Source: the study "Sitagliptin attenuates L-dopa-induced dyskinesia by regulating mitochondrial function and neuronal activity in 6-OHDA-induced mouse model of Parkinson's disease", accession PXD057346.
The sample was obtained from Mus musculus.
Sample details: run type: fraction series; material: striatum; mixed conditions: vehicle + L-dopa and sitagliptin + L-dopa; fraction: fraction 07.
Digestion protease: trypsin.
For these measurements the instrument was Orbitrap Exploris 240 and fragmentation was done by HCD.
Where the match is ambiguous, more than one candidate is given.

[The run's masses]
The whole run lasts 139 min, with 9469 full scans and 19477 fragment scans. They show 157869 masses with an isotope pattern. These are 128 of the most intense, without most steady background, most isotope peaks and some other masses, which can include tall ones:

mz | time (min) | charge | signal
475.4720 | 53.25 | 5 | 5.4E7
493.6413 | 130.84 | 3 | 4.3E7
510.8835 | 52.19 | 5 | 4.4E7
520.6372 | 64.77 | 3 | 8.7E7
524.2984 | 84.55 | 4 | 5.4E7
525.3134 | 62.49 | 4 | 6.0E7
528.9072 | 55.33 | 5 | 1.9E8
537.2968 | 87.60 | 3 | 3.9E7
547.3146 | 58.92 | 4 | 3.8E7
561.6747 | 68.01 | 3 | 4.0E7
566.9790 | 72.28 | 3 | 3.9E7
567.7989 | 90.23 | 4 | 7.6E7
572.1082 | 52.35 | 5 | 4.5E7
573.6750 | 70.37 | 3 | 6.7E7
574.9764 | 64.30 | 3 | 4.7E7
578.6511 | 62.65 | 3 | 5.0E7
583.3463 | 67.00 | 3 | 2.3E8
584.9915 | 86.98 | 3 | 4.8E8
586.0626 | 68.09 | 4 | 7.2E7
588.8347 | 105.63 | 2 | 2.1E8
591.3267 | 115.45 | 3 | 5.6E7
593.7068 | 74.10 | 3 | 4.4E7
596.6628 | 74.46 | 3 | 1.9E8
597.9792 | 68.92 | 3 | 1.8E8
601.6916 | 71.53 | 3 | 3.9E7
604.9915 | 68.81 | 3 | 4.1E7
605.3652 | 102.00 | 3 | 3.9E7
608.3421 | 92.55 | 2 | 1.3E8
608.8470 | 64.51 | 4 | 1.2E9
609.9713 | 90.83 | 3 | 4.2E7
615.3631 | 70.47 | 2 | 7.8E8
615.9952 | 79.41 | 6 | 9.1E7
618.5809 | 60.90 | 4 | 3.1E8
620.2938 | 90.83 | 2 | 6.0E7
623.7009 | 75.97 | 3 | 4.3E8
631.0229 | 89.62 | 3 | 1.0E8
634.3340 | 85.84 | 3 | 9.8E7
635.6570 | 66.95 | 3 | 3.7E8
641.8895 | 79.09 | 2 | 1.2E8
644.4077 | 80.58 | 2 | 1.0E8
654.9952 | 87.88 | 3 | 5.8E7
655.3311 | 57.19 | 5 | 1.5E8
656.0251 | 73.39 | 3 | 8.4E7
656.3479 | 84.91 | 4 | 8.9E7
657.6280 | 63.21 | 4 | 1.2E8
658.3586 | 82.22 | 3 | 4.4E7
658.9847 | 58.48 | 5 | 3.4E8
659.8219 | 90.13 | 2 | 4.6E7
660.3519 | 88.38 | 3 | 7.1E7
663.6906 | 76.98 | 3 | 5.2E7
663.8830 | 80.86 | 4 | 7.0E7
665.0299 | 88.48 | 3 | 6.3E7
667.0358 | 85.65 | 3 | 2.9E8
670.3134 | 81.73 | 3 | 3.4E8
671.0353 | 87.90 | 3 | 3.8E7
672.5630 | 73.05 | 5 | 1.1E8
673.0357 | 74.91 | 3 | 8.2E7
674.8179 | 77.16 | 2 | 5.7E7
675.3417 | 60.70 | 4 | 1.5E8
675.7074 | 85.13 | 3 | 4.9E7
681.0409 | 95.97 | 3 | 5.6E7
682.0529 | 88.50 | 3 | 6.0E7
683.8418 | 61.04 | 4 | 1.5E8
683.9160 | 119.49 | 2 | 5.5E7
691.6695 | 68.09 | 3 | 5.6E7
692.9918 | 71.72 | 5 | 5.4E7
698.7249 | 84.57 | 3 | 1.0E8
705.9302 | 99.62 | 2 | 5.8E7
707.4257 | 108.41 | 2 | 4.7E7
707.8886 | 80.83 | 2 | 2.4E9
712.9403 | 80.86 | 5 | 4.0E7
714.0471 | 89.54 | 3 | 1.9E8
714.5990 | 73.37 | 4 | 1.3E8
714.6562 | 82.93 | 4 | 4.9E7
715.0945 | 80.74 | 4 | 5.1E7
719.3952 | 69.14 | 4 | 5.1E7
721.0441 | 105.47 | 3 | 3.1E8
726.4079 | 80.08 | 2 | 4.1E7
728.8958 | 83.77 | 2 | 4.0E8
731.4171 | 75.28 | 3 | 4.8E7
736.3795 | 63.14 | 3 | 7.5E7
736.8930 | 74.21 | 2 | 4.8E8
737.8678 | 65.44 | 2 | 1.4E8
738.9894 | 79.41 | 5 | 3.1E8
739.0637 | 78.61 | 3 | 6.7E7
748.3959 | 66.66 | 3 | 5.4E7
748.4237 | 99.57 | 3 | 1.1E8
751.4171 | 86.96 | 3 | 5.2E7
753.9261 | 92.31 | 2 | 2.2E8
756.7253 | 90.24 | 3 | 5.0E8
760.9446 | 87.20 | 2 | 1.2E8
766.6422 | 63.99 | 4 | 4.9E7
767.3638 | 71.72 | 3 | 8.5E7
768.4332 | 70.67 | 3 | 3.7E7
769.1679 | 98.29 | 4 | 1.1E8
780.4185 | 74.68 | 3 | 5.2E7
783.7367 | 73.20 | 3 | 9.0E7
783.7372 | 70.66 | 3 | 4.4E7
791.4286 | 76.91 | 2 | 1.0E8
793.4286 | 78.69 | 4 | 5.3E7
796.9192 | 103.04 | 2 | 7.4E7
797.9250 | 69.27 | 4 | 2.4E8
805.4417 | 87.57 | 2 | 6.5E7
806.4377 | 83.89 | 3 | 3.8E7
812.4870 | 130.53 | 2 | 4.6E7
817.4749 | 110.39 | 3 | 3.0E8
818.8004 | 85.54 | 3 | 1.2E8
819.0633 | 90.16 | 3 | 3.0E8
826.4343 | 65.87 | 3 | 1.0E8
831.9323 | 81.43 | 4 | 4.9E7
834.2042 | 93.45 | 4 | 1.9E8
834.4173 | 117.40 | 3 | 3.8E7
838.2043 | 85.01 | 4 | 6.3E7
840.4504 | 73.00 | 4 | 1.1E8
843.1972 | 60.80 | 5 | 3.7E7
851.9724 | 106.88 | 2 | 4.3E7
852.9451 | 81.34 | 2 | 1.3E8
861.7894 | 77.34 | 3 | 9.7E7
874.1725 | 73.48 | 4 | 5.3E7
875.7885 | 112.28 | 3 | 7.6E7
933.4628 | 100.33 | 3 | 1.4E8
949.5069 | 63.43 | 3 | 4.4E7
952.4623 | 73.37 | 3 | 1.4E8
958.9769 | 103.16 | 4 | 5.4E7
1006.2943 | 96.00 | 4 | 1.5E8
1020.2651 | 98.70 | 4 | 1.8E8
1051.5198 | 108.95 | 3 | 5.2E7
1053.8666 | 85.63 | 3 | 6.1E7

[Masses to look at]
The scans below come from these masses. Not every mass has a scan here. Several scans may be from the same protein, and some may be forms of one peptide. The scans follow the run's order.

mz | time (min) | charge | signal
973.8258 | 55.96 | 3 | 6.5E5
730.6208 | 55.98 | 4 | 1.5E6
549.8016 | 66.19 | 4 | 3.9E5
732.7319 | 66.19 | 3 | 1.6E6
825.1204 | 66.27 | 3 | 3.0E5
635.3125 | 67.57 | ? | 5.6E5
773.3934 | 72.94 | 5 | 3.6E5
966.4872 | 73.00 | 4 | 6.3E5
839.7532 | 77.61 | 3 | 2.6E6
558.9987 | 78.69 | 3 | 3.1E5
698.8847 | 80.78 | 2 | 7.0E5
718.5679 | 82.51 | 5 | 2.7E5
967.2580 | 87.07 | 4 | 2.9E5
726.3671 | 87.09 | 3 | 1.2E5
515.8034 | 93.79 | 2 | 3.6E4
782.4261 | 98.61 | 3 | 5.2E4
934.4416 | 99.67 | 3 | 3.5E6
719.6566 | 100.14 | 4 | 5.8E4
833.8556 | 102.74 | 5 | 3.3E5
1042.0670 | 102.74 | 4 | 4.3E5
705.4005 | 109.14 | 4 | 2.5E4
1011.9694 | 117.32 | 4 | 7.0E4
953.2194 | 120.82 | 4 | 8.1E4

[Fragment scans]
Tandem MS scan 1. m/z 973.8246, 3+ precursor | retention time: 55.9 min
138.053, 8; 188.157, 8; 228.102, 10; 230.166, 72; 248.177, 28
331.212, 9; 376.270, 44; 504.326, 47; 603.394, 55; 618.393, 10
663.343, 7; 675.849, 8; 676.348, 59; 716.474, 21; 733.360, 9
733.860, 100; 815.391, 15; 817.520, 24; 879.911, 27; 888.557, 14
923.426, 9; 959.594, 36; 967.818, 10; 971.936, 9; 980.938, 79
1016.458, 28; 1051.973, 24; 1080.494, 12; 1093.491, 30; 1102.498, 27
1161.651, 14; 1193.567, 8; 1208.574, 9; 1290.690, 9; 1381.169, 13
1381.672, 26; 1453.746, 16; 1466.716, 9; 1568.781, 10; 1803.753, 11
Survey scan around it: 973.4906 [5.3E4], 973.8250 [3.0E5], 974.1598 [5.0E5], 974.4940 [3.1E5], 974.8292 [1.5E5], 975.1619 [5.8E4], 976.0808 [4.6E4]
Top hit: [+229.1629]-TGSTSSK[+229.1629]EDDYESDAATIVQK[+229.1629] (high)
From: E3 ubiquitin-protein ligase UBR4 (Ubr4, A2AN08)
Fragment matches: 230.166: cleaved tag, 331.212: b(1), 376.270: y(1), 504.326: y(2), 603.394: y(3), 663.343: b(5), 676.348: b(9)²⁺, 716.474: y(4), 733.860: b(10)²⁺, 815.391: b(11)²⁺, 817.520: y(5), 879.911: b(12)²⁺, 888.557: y(6), 923.426: b(13)²⁺, 959.594: y(7), 967.818: parent-H2O³⁺, 971.936: b(14)-H2O²⁺, 980.938: b(14)²⁺, 1016.458: b(15)²⁺, 1051.973: b(16)²⁺, 1093.491: b(17)-H2O²⁺, 1102.498: b(17)²⁺, 1161.651: y(9), 1208.574: b(19)²⁺, 1290.690: y(10), 1453.746: y(11), 1466.716: b(10), 1568.781: y(12)

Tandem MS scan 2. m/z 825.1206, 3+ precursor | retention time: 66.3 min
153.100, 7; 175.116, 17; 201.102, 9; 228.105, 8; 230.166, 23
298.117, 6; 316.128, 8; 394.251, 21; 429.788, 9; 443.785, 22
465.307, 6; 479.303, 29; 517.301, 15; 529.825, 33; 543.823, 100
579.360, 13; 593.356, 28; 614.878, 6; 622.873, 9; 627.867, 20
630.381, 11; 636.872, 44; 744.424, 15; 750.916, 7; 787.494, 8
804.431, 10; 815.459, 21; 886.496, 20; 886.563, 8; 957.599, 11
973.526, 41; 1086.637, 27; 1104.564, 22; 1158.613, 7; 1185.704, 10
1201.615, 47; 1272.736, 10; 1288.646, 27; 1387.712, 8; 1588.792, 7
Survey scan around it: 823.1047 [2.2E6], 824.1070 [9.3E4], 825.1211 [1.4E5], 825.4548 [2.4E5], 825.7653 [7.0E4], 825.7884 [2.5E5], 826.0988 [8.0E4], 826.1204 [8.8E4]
Top hit: [+229.1629]-AK[+229.1629]EVAEVSPMSAANISIAAR (high)
From: Voltage-dependent N-type calcium channel subunit alpha-1B (Cacna1b, O55017)
Fragment matches: 175.116: y(1), 230.166: cleaved tag, 298.117: int. SPM-H2O, 316.128: int. SPM, 394.251: b(3)²⁺, 443.785: b(4)²⁺, 479.303: b(5)²⁺, 517.301: y(5), 543.823: b(6)²⁺, 593.356: b(7)²⁺, 627.867: b(8)-H2O²⁺, 630.381: y(6), 636.872: b(8)²⁺, 744.424: y(7), 750.916: b(10)²⁺, 787.494: b(3), 815.459: y(8), 886.496: y(9), 886.563: b(4), 957.599: b(5), 973.526: y(10), 1086.637: b(6), 1104.564: y(11), 1185.704: b(7), 1201.615: y(12), 1272.736: b(8), 1288.646: y(13), 1387.712: y(14)

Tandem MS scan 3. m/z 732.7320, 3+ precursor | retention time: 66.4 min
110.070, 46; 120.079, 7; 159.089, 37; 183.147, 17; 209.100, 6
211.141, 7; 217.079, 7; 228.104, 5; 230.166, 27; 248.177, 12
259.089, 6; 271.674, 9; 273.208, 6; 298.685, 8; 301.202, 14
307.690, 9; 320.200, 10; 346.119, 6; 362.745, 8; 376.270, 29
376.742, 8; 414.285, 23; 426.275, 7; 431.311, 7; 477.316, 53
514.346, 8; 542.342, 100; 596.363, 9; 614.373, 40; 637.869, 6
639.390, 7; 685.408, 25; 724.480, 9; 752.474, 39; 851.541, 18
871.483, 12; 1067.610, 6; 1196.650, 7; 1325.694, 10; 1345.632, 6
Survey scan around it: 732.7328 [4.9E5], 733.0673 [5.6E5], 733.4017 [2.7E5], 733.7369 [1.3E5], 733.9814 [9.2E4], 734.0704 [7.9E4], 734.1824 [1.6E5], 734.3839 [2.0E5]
Top hit: [+229.1629]-ALQPIVSEEEWAHTK[+229.1629] (high)
From: Carnitine O-acetyltransferase (Crat, P47934)
Fragment matches: 110.070: imm. H, 159.089: imm. W, 183.147: int. PI-CO, 209.100: int. AH, 211.141: int. PI, 217.079: int. SE, 230.166: cleaved tag, 259.089: int. EE, 273.208: a(1), 298.685: y(3)-H2O²⁺, 301.202: b(1), 307.690: y(3)²⁺, 346.119: int. SEE, 376.270: y(1), 414.285: b(2), 477.316: y(2), 514.346: a(3), 542.342: b(3), 596.363: y(3)-H2O, 614.373: y(3), 639.390: b(4), 685.408: y(4), 724.480: a(5), 752.474: b(5), 851.541: b(6), 871.483: y(5), 1067.610: b(8), 1196.650: b(9), 1325.694: b(10), 1345.632: y(9)

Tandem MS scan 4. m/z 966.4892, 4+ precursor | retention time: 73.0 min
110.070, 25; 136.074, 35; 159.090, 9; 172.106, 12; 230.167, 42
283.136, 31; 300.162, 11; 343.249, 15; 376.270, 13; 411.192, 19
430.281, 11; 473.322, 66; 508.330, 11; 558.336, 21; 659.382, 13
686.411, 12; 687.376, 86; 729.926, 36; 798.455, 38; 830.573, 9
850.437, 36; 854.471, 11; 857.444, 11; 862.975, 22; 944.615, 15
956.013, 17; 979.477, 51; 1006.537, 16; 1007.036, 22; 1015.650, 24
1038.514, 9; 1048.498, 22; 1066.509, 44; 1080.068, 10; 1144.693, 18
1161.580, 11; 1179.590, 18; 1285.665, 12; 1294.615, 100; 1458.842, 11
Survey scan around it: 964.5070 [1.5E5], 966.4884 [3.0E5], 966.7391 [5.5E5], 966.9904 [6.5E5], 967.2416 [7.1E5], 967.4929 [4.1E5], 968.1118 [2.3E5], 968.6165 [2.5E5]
Top hit: [+229.1629]-LSQEYESIDPGQQFTWEHSNLEANK[+229.1629]PK[+229.1629] (high)
From: Receptor-type tyrosine-protein phosphatase S (Ptprs, B0V2N1)
Fragment matches: 110.070: imm. H, 136.074: imm. Y, 159.090: imm. W, 230.167: cleaved tag, 283.136: int. PGQ, 343.249: b(1), 376.270: y(1), 411.192: int. PGQQ, 430.281: b(2), 473.322: y(2), 508.330: y(5)²⁺, 558.336: b(3), 659.382: a(4), 686.411: y(8)²⁺, 687.376: b(4), 729.926: y(9)²⁺, 798.455: y(10)²⁺, 830.573: y(3), 850.437: b(5), 862.975: y(11)²⁺, 944.615: y(4), 956.013: y(12)²⁺, 979.477: b(6), 1006.537: y(13)²⁺, 1007.036: y(13)²⁺ M+1, 1015.650: y(5), 1038.514: a(7), 1048.498: b(7)-H2O, 1066.509: b(7), 1080.068: y(14)²⁺, 1144.693: y(6), 1161.580: b(8)-H2O, 1179.590: b(8), 1294.615: b(9), 1458.842: y(9)

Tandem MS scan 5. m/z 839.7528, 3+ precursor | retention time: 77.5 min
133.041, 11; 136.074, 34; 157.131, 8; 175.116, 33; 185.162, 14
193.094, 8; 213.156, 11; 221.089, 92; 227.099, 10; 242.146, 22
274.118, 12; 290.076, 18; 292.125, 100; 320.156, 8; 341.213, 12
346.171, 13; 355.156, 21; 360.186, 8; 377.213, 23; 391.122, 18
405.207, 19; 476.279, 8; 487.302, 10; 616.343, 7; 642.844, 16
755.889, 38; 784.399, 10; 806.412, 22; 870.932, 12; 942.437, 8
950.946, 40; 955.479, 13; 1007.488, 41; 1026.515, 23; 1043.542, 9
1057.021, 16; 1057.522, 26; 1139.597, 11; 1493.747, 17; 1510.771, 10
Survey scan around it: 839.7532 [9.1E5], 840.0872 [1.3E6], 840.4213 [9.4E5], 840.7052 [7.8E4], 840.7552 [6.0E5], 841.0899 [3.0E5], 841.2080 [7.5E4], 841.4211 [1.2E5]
Top hit: YGALVIC[+57.0215]ETPEQIANLEEVGRR (high)
From: Elongation factor Ts, mitochondrial (Tsfm, Q9CZR8)
Fragment matches: 133.041: imm. C(cam), 136.074: imm. Y, 175.116: y(1), 185.162: int. LV-CO, 193.094: a(2), 213.156: int. LV, 221.089: b(2), 227.099: int. PE, 242.146: int. QI, 274.118: b(3)-H2O, 290.076: int. C[+57.0215]E, 292.125: b(3), 341.213: int. GALV, 355.156: int. PEQ, 377.213: a(4), 391.122: int. C[+57.0215]ET, 405.207: b(4), 487.302: y(4), 616.343: y(5), 642.844: y(11)²⁺, 755.889: y(13)²⁺, 806.412: y(14)²⁺, 870.932: y(15)²⁺, 942.437: y(16)-NH3²⁺, 950.946: y(16)²⁺, 955.479: y(8)-NH3, 1026.515: y(9)-NH3, 1043.542: y(9), 1057.021: y(18)²⁺, 1057.522: y(18)²⁺ M+1, 1139.597: y(10)-NH3, 1493.747: y(13)-NH3, 1510.771: y(13)

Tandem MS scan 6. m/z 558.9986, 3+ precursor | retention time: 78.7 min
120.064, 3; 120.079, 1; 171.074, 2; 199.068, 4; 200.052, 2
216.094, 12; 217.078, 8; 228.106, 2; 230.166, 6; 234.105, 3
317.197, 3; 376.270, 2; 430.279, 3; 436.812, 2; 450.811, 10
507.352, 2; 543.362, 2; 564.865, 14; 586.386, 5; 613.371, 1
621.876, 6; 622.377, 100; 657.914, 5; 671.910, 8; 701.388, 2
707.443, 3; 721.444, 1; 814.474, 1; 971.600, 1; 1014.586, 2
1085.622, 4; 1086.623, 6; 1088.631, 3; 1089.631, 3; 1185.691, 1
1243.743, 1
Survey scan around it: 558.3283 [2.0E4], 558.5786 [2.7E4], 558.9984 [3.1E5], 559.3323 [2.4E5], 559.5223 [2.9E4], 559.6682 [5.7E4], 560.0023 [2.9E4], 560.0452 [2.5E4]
Top hit: [+229.1629]-SILK[+229.1629]IDDVVNT (high)
From: T-complex protein 1 subunit delta (Cct4, P80315)
Fragment matches: 120.064: y(1), 216.094: y(2)-H2O, 217.078: y(2)-NH3, 230.166: cleaved tag, 234.105: y(2), 317.197: b(1), 430.279: b(2), 450.811: b(4)²⁺, 507.352: b(5)²⁺, 543.362: b(3), 564.865: b(6)²⁺, 613.371: b(7)-H2O²⁺, 622.377: b(7)²⁺, 671.910: b(8)²⁺, 701.388: int. K[+229.1629]IDD, 721.444: b(9)²⁺, 1243.743: b(7)

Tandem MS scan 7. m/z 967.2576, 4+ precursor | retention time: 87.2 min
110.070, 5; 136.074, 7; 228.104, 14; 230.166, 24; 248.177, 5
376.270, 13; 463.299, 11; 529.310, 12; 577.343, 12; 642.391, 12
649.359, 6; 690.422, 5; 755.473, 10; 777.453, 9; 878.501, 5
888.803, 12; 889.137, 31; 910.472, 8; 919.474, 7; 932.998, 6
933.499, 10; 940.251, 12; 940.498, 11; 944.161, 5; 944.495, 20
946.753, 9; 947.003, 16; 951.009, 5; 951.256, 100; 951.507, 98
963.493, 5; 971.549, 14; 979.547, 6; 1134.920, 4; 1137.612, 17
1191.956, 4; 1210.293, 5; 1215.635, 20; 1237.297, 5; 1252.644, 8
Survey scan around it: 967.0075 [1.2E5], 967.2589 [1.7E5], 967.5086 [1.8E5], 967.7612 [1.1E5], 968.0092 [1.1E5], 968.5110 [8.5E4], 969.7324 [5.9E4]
Top hit: [+229.1629]-GLEILTDM[+15.9949]SRPVQLSDRETLLN[+0.9840]SATTSLNSK[+229.1629] via the M+1 peak (medium) / [+229.1629]-GLEILTDM[+15.9949]SR[+0.9840]PVQLSDRETLLN[+0.9840]SATTSLNSK[+229.1629] (very low)
From: T-complex protein 1 subunit delta (Cct4, P80315)
Fragment matches for the first candidate: 230.166: cleaved tag, 376.270: y(1), 463.299: y(2), 529.310: b(3), 577.343: y(3), 642.391: b(4), 690.422: y(4), 755.473: b(5), 777.453: y(5), 878.501: y(6), 932.998: y(15)²⁺, 933.499: y(15)²⁺ M+1, 951.009: parent-CH4SO⁴⁺, 951.256: parent-CH4SO⁴⁺ M+1, 951.507: parent-CH4SO⁴⁺ M+2, 971.549: b(7), 979.547: y(7), 1134.920: b(29)³⁺, 1137.612: y(9), 1252.644: y(10)

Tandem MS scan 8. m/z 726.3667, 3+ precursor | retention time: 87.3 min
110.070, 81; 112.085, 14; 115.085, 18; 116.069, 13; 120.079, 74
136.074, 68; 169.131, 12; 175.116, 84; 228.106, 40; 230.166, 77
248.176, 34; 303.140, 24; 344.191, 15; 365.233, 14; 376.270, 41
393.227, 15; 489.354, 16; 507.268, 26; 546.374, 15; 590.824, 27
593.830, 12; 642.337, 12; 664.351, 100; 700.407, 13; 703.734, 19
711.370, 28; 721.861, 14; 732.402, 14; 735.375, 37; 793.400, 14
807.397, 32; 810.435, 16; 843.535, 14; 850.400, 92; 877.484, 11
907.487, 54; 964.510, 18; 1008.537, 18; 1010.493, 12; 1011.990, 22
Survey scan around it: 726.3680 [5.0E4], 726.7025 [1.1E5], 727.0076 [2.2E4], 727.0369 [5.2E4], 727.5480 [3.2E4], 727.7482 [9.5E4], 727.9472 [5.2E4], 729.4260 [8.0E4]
Top hit: [+229.1629]-YNLDDYRTPVFIFER (high)
From: E3 ubiquitin-protein ligase UBR4 (Ubr4, A2AN08)
Fragment matches: 112.085: imm. R-NH3, 120.079: imm. F, 136.074: imm. Y, 175.116: y(1), 230.166: cleaved tag, 344.191: int. PVF, 365.233: a(1), 393.227: b(1), 507.268: b(2), 664.351: y(10)²⁺, 711.370: y(5), 721.861: y(11)²⁺, 735.375: b(4), 807.397: b(11)²⁺, 810.435: y(6), 850.400: b(5), 907.487: y(7), 1008.537: y(8)

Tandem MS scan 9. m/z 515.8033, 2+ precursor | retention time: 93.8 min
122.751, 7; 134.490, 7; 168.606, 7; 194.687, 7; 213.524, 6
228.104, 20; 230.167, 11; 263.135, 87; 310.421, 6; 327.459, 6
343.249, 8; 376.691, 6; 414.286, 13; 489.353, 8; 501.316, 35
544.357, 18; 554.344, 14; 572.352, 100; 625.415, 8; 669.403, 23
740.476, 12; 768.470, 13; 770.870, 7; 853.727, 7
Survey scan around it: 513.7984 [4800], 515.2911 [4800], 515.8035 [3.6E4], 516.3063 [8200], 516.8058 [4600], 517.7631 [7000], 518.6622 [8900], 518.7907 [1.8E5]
Top hit: [+229.1629]-LASAPVPF (high)
From: E3 ubiquitin-protein ligase UBR4 (Ubr4, A2AN08)
Fragment matches: 230.167: cleaved tag, 263.135: y(2), 343.249: b(1), 414.286: b(2), 501.316: b(3), 544.357: a(4), 554.344: b(4)-H2O, 572.352: b(4), 669.403: b(5), 740.476: a(6), 768.470: b(6)

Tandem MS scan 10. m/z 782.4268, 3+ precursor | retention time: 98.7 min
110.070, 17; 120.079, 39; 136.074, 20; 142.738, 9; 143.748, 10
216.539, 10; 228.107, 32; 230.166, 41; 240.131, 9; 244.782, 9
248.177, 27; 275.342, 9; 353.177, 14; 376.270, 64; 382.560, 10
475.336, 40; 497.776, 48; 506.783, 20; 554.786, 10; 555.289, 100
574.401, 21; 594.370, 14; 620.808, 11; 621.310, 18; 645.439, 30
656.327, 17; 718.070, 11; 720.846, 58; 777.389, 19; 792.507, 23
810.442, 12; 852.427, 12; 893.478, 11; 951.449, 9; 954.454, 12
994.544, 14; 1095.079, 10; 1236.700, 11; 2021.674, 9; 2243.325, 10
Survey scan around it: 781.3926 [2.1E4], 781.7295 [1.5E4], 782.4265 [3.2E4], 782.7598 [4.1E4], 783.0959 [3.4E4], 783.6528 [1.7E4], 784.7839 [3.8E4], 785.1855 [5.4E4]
Top hit: [+229.1629]-EK[+229.1629]YDN[+0.9840]MAELFAVVK[+229.1629] (high)
From: Vacuolar protein sorting-associated protein 28 homolog (Vps28, Q9D1C8)
Fragment matches: 120.079: imm. F, 136.074: imm. Y, 230.166: cleaved tag, 376.270: y(1), 475.336: y(2), 497.776: b(4)²⁺, 555.289: b(5)²⁺, 574.401: y(3), 620.808: b(6)²⁺, 645.439: y(4), 656.327: b(7)²⁺, 720.846: b(8)²⁺, 777.389: b(9)²⁺, 792.507: y(5), 994.544: b(4), 1236.700: y(9)

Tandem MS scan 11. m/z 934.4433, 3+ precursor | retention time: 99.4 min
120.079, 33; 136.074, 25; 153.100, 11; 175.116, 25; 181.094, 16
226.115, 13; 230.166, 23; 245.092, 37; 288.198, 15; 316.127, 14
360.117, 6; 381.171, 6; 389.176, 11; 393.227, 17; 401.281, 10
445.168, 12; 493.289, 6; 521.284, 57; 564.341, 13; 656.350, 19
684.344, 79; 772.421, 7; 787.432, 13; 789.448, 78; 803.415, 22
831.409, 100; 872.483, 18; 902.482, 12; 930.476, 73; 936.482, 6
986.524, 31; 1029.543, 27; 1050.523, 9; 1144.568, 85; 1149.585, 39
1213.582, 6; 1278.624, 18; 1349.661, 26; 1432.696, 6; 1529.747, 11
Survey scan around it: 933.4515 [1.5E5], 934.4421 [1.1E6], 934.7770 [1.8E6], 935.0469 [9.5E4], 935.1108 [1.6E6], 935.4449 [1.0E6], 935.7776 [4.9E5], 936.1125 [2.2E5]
Top hit: [+229.1629]-YQYFVVDPM[+15.9949]AEYNM[+15.9949]PQYILR (high)
From: Receptor-type tyrosine-protein phosphatase S (Ptprs, B0V2N1) (or a close relative)
Fragment matches: 120.079: imm. F, 136.074: imm. Y, 175.116: y(1), 226.115: int. PQ, 230.166: cleaved tag, 245.092: int. PM[+15.9949], 288.198: y(2), 316.127: int. PM[+15.9949]A, 360.117: int. DPM[+15.9949], 389.176: int. PQY, 393.227: b(1), 401.281: y(3), 445.168: int. PM[+15.9949]AE, 493.289: a(2), 521.284: b(2), 564.341: y(4), 656.350: a(3), 684.344: b(3), 772.421: y(6)-NH3, 789.448: y(6), 803.415: a(4), 831.409: b(4), 872.483: y(7)-CH4SO, 902.482: a(5), 930.476: b(5), 936.482: y(7), 986.524: y(8)-CH4SO, 1029.543: b(6), 1050.523: y(8), 1144.568: b(7), 1149.585: y(9)-CH4SO, 1213.582: y(9), 1278.624: y(10)-CH4SO, 1349.661: y(11)-CH4SO

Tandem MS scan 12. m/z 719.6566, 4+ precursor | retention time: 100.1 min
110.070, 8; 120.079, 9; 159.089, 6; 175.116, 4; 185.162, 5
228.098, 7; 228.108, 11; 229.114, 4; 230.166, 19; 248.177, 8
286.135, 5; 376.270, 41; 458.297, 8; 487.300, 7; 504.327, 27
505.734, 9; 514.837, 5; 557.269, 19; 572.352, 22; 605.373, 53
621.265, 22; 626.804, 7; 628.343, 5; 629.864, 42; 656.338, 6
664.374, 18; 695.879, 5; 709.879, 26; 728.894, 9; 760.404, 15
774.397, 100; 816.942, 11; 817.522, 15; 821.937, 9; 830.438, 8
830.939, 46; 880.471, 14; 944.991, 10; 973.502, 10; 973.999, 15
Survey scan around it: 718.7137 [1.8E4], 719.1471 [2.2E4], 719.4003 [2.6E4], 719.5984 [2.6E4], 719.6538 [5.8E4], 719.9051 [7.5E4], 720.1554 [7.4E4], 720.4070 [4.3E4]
Top hit: [+229.1629]-K[+229.1629]LGGTIDDC[+57.0215]ELVEGLVLTQK[+229.1629] (high)
From: T-complex protein 1 subunit delta (Cct4, P80315)
Fragment matches: 229.114: int. ID, 230.166: cleaved tag, 286.135: int. VEG, 376.270: y(1), 458.297: b(5)²⁺, 487.300: y(2)-NH3, 504.327: y(2), 514.837: b(6)²⁺, 572.352: b(7)²⁺, 605.373: y(3), 629.864: b(8)²⁺, 709.879: b(9)²⁺, 774.397: b(10)²⁺, 817.522: y(5), 821.937: b(11)-H2O²⁺, 830.939: b(11)²⁺, 880.471: b(12)²⁺, 944.991: b(13)²⁺, 973.502: b(14)²⁺, 973.999: b(14)²⁺ M+1

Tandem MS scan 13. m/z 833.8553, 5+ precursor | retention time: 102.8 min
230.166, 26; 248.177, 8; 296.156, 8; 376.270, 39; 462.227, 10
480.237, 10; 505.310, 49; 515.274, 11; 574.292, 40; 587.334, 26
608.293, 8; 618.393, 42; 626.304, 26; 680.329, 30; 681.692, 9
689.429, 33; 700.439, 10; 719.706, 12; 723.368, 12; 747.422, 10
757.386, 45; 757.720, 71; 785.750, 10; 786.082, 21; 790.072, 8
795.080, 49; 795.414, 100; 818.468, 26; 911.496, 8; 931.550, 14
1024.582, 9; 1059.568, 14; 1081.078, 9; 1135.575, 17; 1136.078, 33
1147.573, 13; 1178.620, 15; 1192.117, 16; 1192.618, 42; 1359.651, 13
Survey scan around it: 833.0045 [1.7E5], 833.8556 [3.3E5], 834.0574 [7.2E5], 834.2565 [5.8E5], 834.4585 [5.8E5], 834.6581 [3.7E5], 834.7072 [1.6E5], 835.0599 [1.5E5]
Top hit: [+229.1629]-YRPLGSEDPDPK[+229.1629]EVNNIPPTTTQILLEALEK[+229.1629] (fairly high)
From: Receptor-type tyrosine-protein phosphatase S (Ptprs, B0V2N1)
Fragment matches: 230.166: cleaved tag, 296.156: int. PPT, 376.270: y(1), 505.310: y(2), 574.292: b(8)²⁺, 618.393: y(3), 626.304: int. PPTTTQ, 680.329: b(10)²⁺, 689.429: y(4), 757.386: b(16)³⁺, 757.720: b(16)³⁺ M+1, 795.080: b(17)³⁺, 795.414: b(17)³⁺ M+1, 818.468: y(5), 911.496: int. PK[+229.1629]EVNN, 931.550: y(6), 1135.575: b(16)²⁺, 1136.078: b(16)²⁺ M+1, 1147.573: b(8), 1192.117: b(17)²⁺, 1192.618: b(17)²⁺ M+1, 1359.651: b(10)

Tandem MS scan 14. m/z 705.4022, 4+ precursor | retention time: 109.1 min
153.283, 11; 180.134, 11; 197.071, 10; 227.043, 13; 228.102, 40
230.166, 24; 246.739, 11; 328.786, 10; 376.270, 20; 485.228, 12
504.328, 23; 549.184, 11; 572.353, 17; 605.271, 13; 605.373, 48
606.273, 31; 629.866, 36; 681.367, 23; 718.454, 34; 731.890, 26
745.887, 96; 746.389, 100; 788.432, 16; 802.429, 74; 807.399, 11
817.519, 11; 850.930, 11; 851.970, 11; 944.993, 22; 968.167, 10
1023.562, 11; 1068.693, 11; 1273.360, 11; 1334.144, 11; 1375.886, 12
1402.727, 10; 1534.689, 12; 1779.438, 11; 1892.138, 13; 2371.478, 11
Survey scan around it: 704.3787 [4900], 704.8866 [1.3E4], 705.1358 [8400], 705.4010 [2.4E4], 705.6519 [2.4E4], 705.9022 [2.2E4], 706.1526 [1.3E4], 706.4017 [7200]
Against scan 12, the neutral mass is about 57.02 Da lighter. Recurring here: that scan's b(7)²⁺, b(8)²⁺, y(1), y(2), y(3) and y(5). Shifted by that mass, divided by the ion's charge: that scan's b(9)²⁺ to 681.367, b(10)²⁺ to 745.887, b(11)²⁺ to 802.429, b(12)²⁺ to 851.970, b(14)²⁺ to 944.993.
Top hit: [+229.1629]-K[+229.1629]LGGTIDDCELVEGLVLTQK[+229.1629] (high)
From: T-complex protein 1 subunit delta (Cct4, P80315)
Fragment matches: 230.166: cleaved tag, 376.270: y(1), 504.328: y(2), 572.353: b(7)²⁺, 605.373: y(3), 629.866: b(8)²⁺, 681.367: b(9)²⁺, 718.454: y(4), 745.887: b(10)²⁺, 746.389: b(10)²⁺ M+1, 802.429: b(11)²⁺, 817.519: y(5), 851.970: b(12)²⁺, 944.993: b(14)²⁺

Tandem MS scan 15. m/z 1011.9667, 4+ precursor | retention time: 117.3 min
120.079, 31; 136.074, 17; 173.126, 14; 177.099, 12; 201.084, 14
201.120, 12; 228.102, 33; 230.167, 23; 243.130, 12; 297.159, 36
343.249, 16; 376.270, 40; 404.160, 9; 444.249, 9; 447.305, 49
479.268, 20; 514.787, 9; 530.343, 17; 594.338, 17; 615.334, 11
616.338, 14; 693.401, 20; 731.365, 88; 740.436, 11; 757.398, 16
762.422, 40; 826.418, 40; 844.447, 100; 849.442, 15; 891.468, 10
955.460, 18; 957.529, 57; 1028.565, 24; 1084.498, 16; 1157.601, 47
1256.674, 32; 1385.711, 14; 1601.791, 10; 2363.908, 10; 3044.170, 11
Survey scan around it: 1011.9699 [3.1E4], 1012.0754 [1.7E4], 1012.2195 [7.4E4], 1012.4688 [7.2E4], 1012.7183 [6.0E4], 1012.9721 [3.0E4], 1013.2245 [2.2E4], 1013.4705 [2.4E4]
Top hit: none found

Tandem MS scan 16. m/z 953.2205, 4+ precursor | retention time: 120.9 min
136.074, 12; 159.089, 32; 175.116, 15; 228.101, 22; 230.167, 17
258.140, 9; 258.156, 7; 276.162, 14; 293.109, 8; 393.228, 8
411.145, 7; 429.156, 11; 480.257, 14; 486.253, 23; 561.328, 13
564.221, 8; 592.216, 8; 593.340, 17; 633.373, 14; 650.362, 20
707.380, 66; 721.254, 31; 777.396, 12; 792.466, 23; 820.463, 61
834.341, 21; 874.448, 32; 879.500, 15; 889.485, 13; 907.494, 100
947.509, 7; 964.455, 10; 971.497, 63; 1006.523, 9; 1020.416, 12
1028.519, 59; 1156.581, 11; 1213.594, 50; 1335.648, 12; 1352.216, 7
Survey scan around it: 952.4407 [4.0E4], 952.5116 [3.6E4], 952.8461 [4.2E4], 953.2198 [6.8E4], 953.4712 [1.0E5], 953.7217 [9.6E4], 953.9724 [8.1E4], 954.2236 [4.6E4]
Top hit: [+229.1629]-YSIGGLSPN[+0.9840]SEYEIWVSAVNSIGQGPPSESVVTR (medium) / [+229.1629]-YSIGGLSPNSEYEIWVSAVN[+0.9840]SIGQGPPSESVVTR (very low) / [+229.1629]-YSIGGLSPNSEYEIWVSAVNSIGQGPPSESVVTR via the M+1 peak (very low)
From: Receptor-type tyrosine-protein phosphatase S (Ptprs, B0V2N1)
Fragment matches for the first candidate: 136.074: imm. Y, 159.089: imm. W, 175.116: y(1), 230.167: cleaved tag, 258.140: int. SIG, 276.162: y(2), 293.109: int. EY, 393.228: b(1), 429.156: int. PN[+0.9840]SE, 480.257: b(2), 486.253: y(9)²⁺, 561.328: y(5), 592.216: int. PN[+0.9840]SEY, 593.340: b(3), 650.362: b(4), 707.380: b(5), 721.254: int. PN[+0.9840]SEYE, 777.396: y(7), 792.466: a(6), 820.463: b(6), 874.448: y(8), 879.500: a(7), 889.485: b(7)-H2O, 907.494: b(7), 971.497: y(9), 1028.519: y(10), 1156.581: y(11), 1213.594: y(12), 1335.648: b(11)

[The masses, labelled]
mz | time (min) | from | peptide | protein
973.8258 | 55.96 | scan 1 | [+229.1629]-TGSTSSK[+229.1629]EDDYESDAATIVQK[+229.1629] | Ubr4
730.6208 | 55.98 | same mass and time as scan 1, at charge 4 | [+229.1629]-TGSTSSK[+229.1629]EDDYESDAATIVQK[+229.1629] | Ubr4
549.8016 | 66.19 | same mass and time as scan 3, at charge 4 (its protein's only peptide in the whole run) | [+229.1629]-ALQPIVSEEEWAHTK[+229.1629] | Crat (rests on one peptide)
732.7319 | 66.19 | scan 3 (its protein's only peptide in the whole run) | [+229.1629]-ALQPIVSEEEWAHTK[+229.1629] | Crat (rests on one peptide)
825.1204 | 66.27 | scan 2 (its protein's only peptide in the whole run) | [+229.1629]-AK[+229.1629]EVAEVSPMSAANISIAAR | Cacna1b (rests on one peptide)
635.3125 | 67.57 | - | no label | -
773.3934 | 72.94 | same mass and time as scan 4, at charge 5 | [+229.1629]-LSQEYESIDPGQQFTWEHSNLEANK[+229.1629]PK[+229.1629] | Ptprs
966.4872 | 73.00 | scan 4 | [+229.1629]-LSQEYESIDPGQQFTWEHSNLEANK[+229.1629]PK[+229.1629] | Ptprs
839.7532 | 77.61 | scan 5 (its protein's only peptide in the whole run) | YGALVIC[+57.0215]ETPEQIANLEEVGRR | Tsfm (rests on one peptide)
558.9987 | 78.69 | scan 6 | [+229.1629]-SILK[+229.1629]IDDVVNT | Cct4
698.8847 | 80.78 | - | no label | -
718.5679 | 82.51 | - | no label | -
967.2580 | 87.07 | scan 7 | [+229.1629]-GLEILTDM[+15.9949]SRPVQLSDRETLLN[+0.9840]SATTSLNSK[+229.1629] via the M+1 peak (modification uncertain) | Cct4
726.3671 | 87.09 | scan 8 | [+229.1629]-YNLDDYRTPVFIFER | Ubr4
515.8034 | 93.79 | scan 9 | [+229.1629]-LASAPVPF | Ubr4
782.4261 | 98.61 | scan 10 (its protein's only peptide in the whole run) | [+229.1629]-EK[+229.1629]YDN[+0.9840]MAELFAVVK[+229.1629] | Vps28 (rests on one peptide)
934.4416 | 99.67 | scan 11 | [+229.1629]-YQYFVVDPM[+15.9949]AEYNM[+15.9949]PQYILR | Ptprs (or a close relative)
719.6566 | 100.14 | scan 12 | [+229.1629]-K[+229.1629]LGGTIDDC[+57.0215]ELVEGLVLTQK[+229.1629] | Cct4
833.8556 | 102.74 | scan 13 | [+229.1629]-YRPLGSEDPDPK[+229.1629]EVNNIPPTTTQILLEALEK[+229.1629] | Ptprs
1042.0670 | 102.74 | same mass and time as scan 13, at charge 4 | [+229.1629]-YRPLGSEDPDPK[+229.1629]EVNNIPPTTTQILLEALEK[+229.1629] | Ptprs
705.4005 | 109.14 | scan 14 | [+229.1629]-K[+229.1629]LGGTIDDCELVEGLVLTQK[+229.1629] | Cct4
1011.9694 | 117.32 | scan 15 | no label | -
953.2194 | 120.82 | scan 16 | [+229.1629]-YSIGGLSPN[+0.9840]SEYEIWVSAVNSIGQGPPSESVVTR (uncertain) | Ptprs

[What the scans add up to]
- Scans 1, 8 and 9: 3 peptides of E3 ubiquitin-protein ligase UBR4 (Ubr4, A2AN08). These scans cover residues 360-380, 1943-1950 and 4317-4331 of its 5180 residues.
- Scans 4, 11, 13 and 16: 4 peptides of Receptor-type tyrosine-protein phosphatase S (Ptprs, B0V2N1). These scans cover residues 374-407, 645-675, 1352-1378 and 1761-1780 of its 1907 residues. 1 of the peptides could also come from a close relative.
- Scans 6, 7, 12 and 14: 3 peptides of T-complex protein 1 subunit delta (Cct4, P80315). These scans cover residues 144-174, 213-232 and 528-538 of its 539 residues.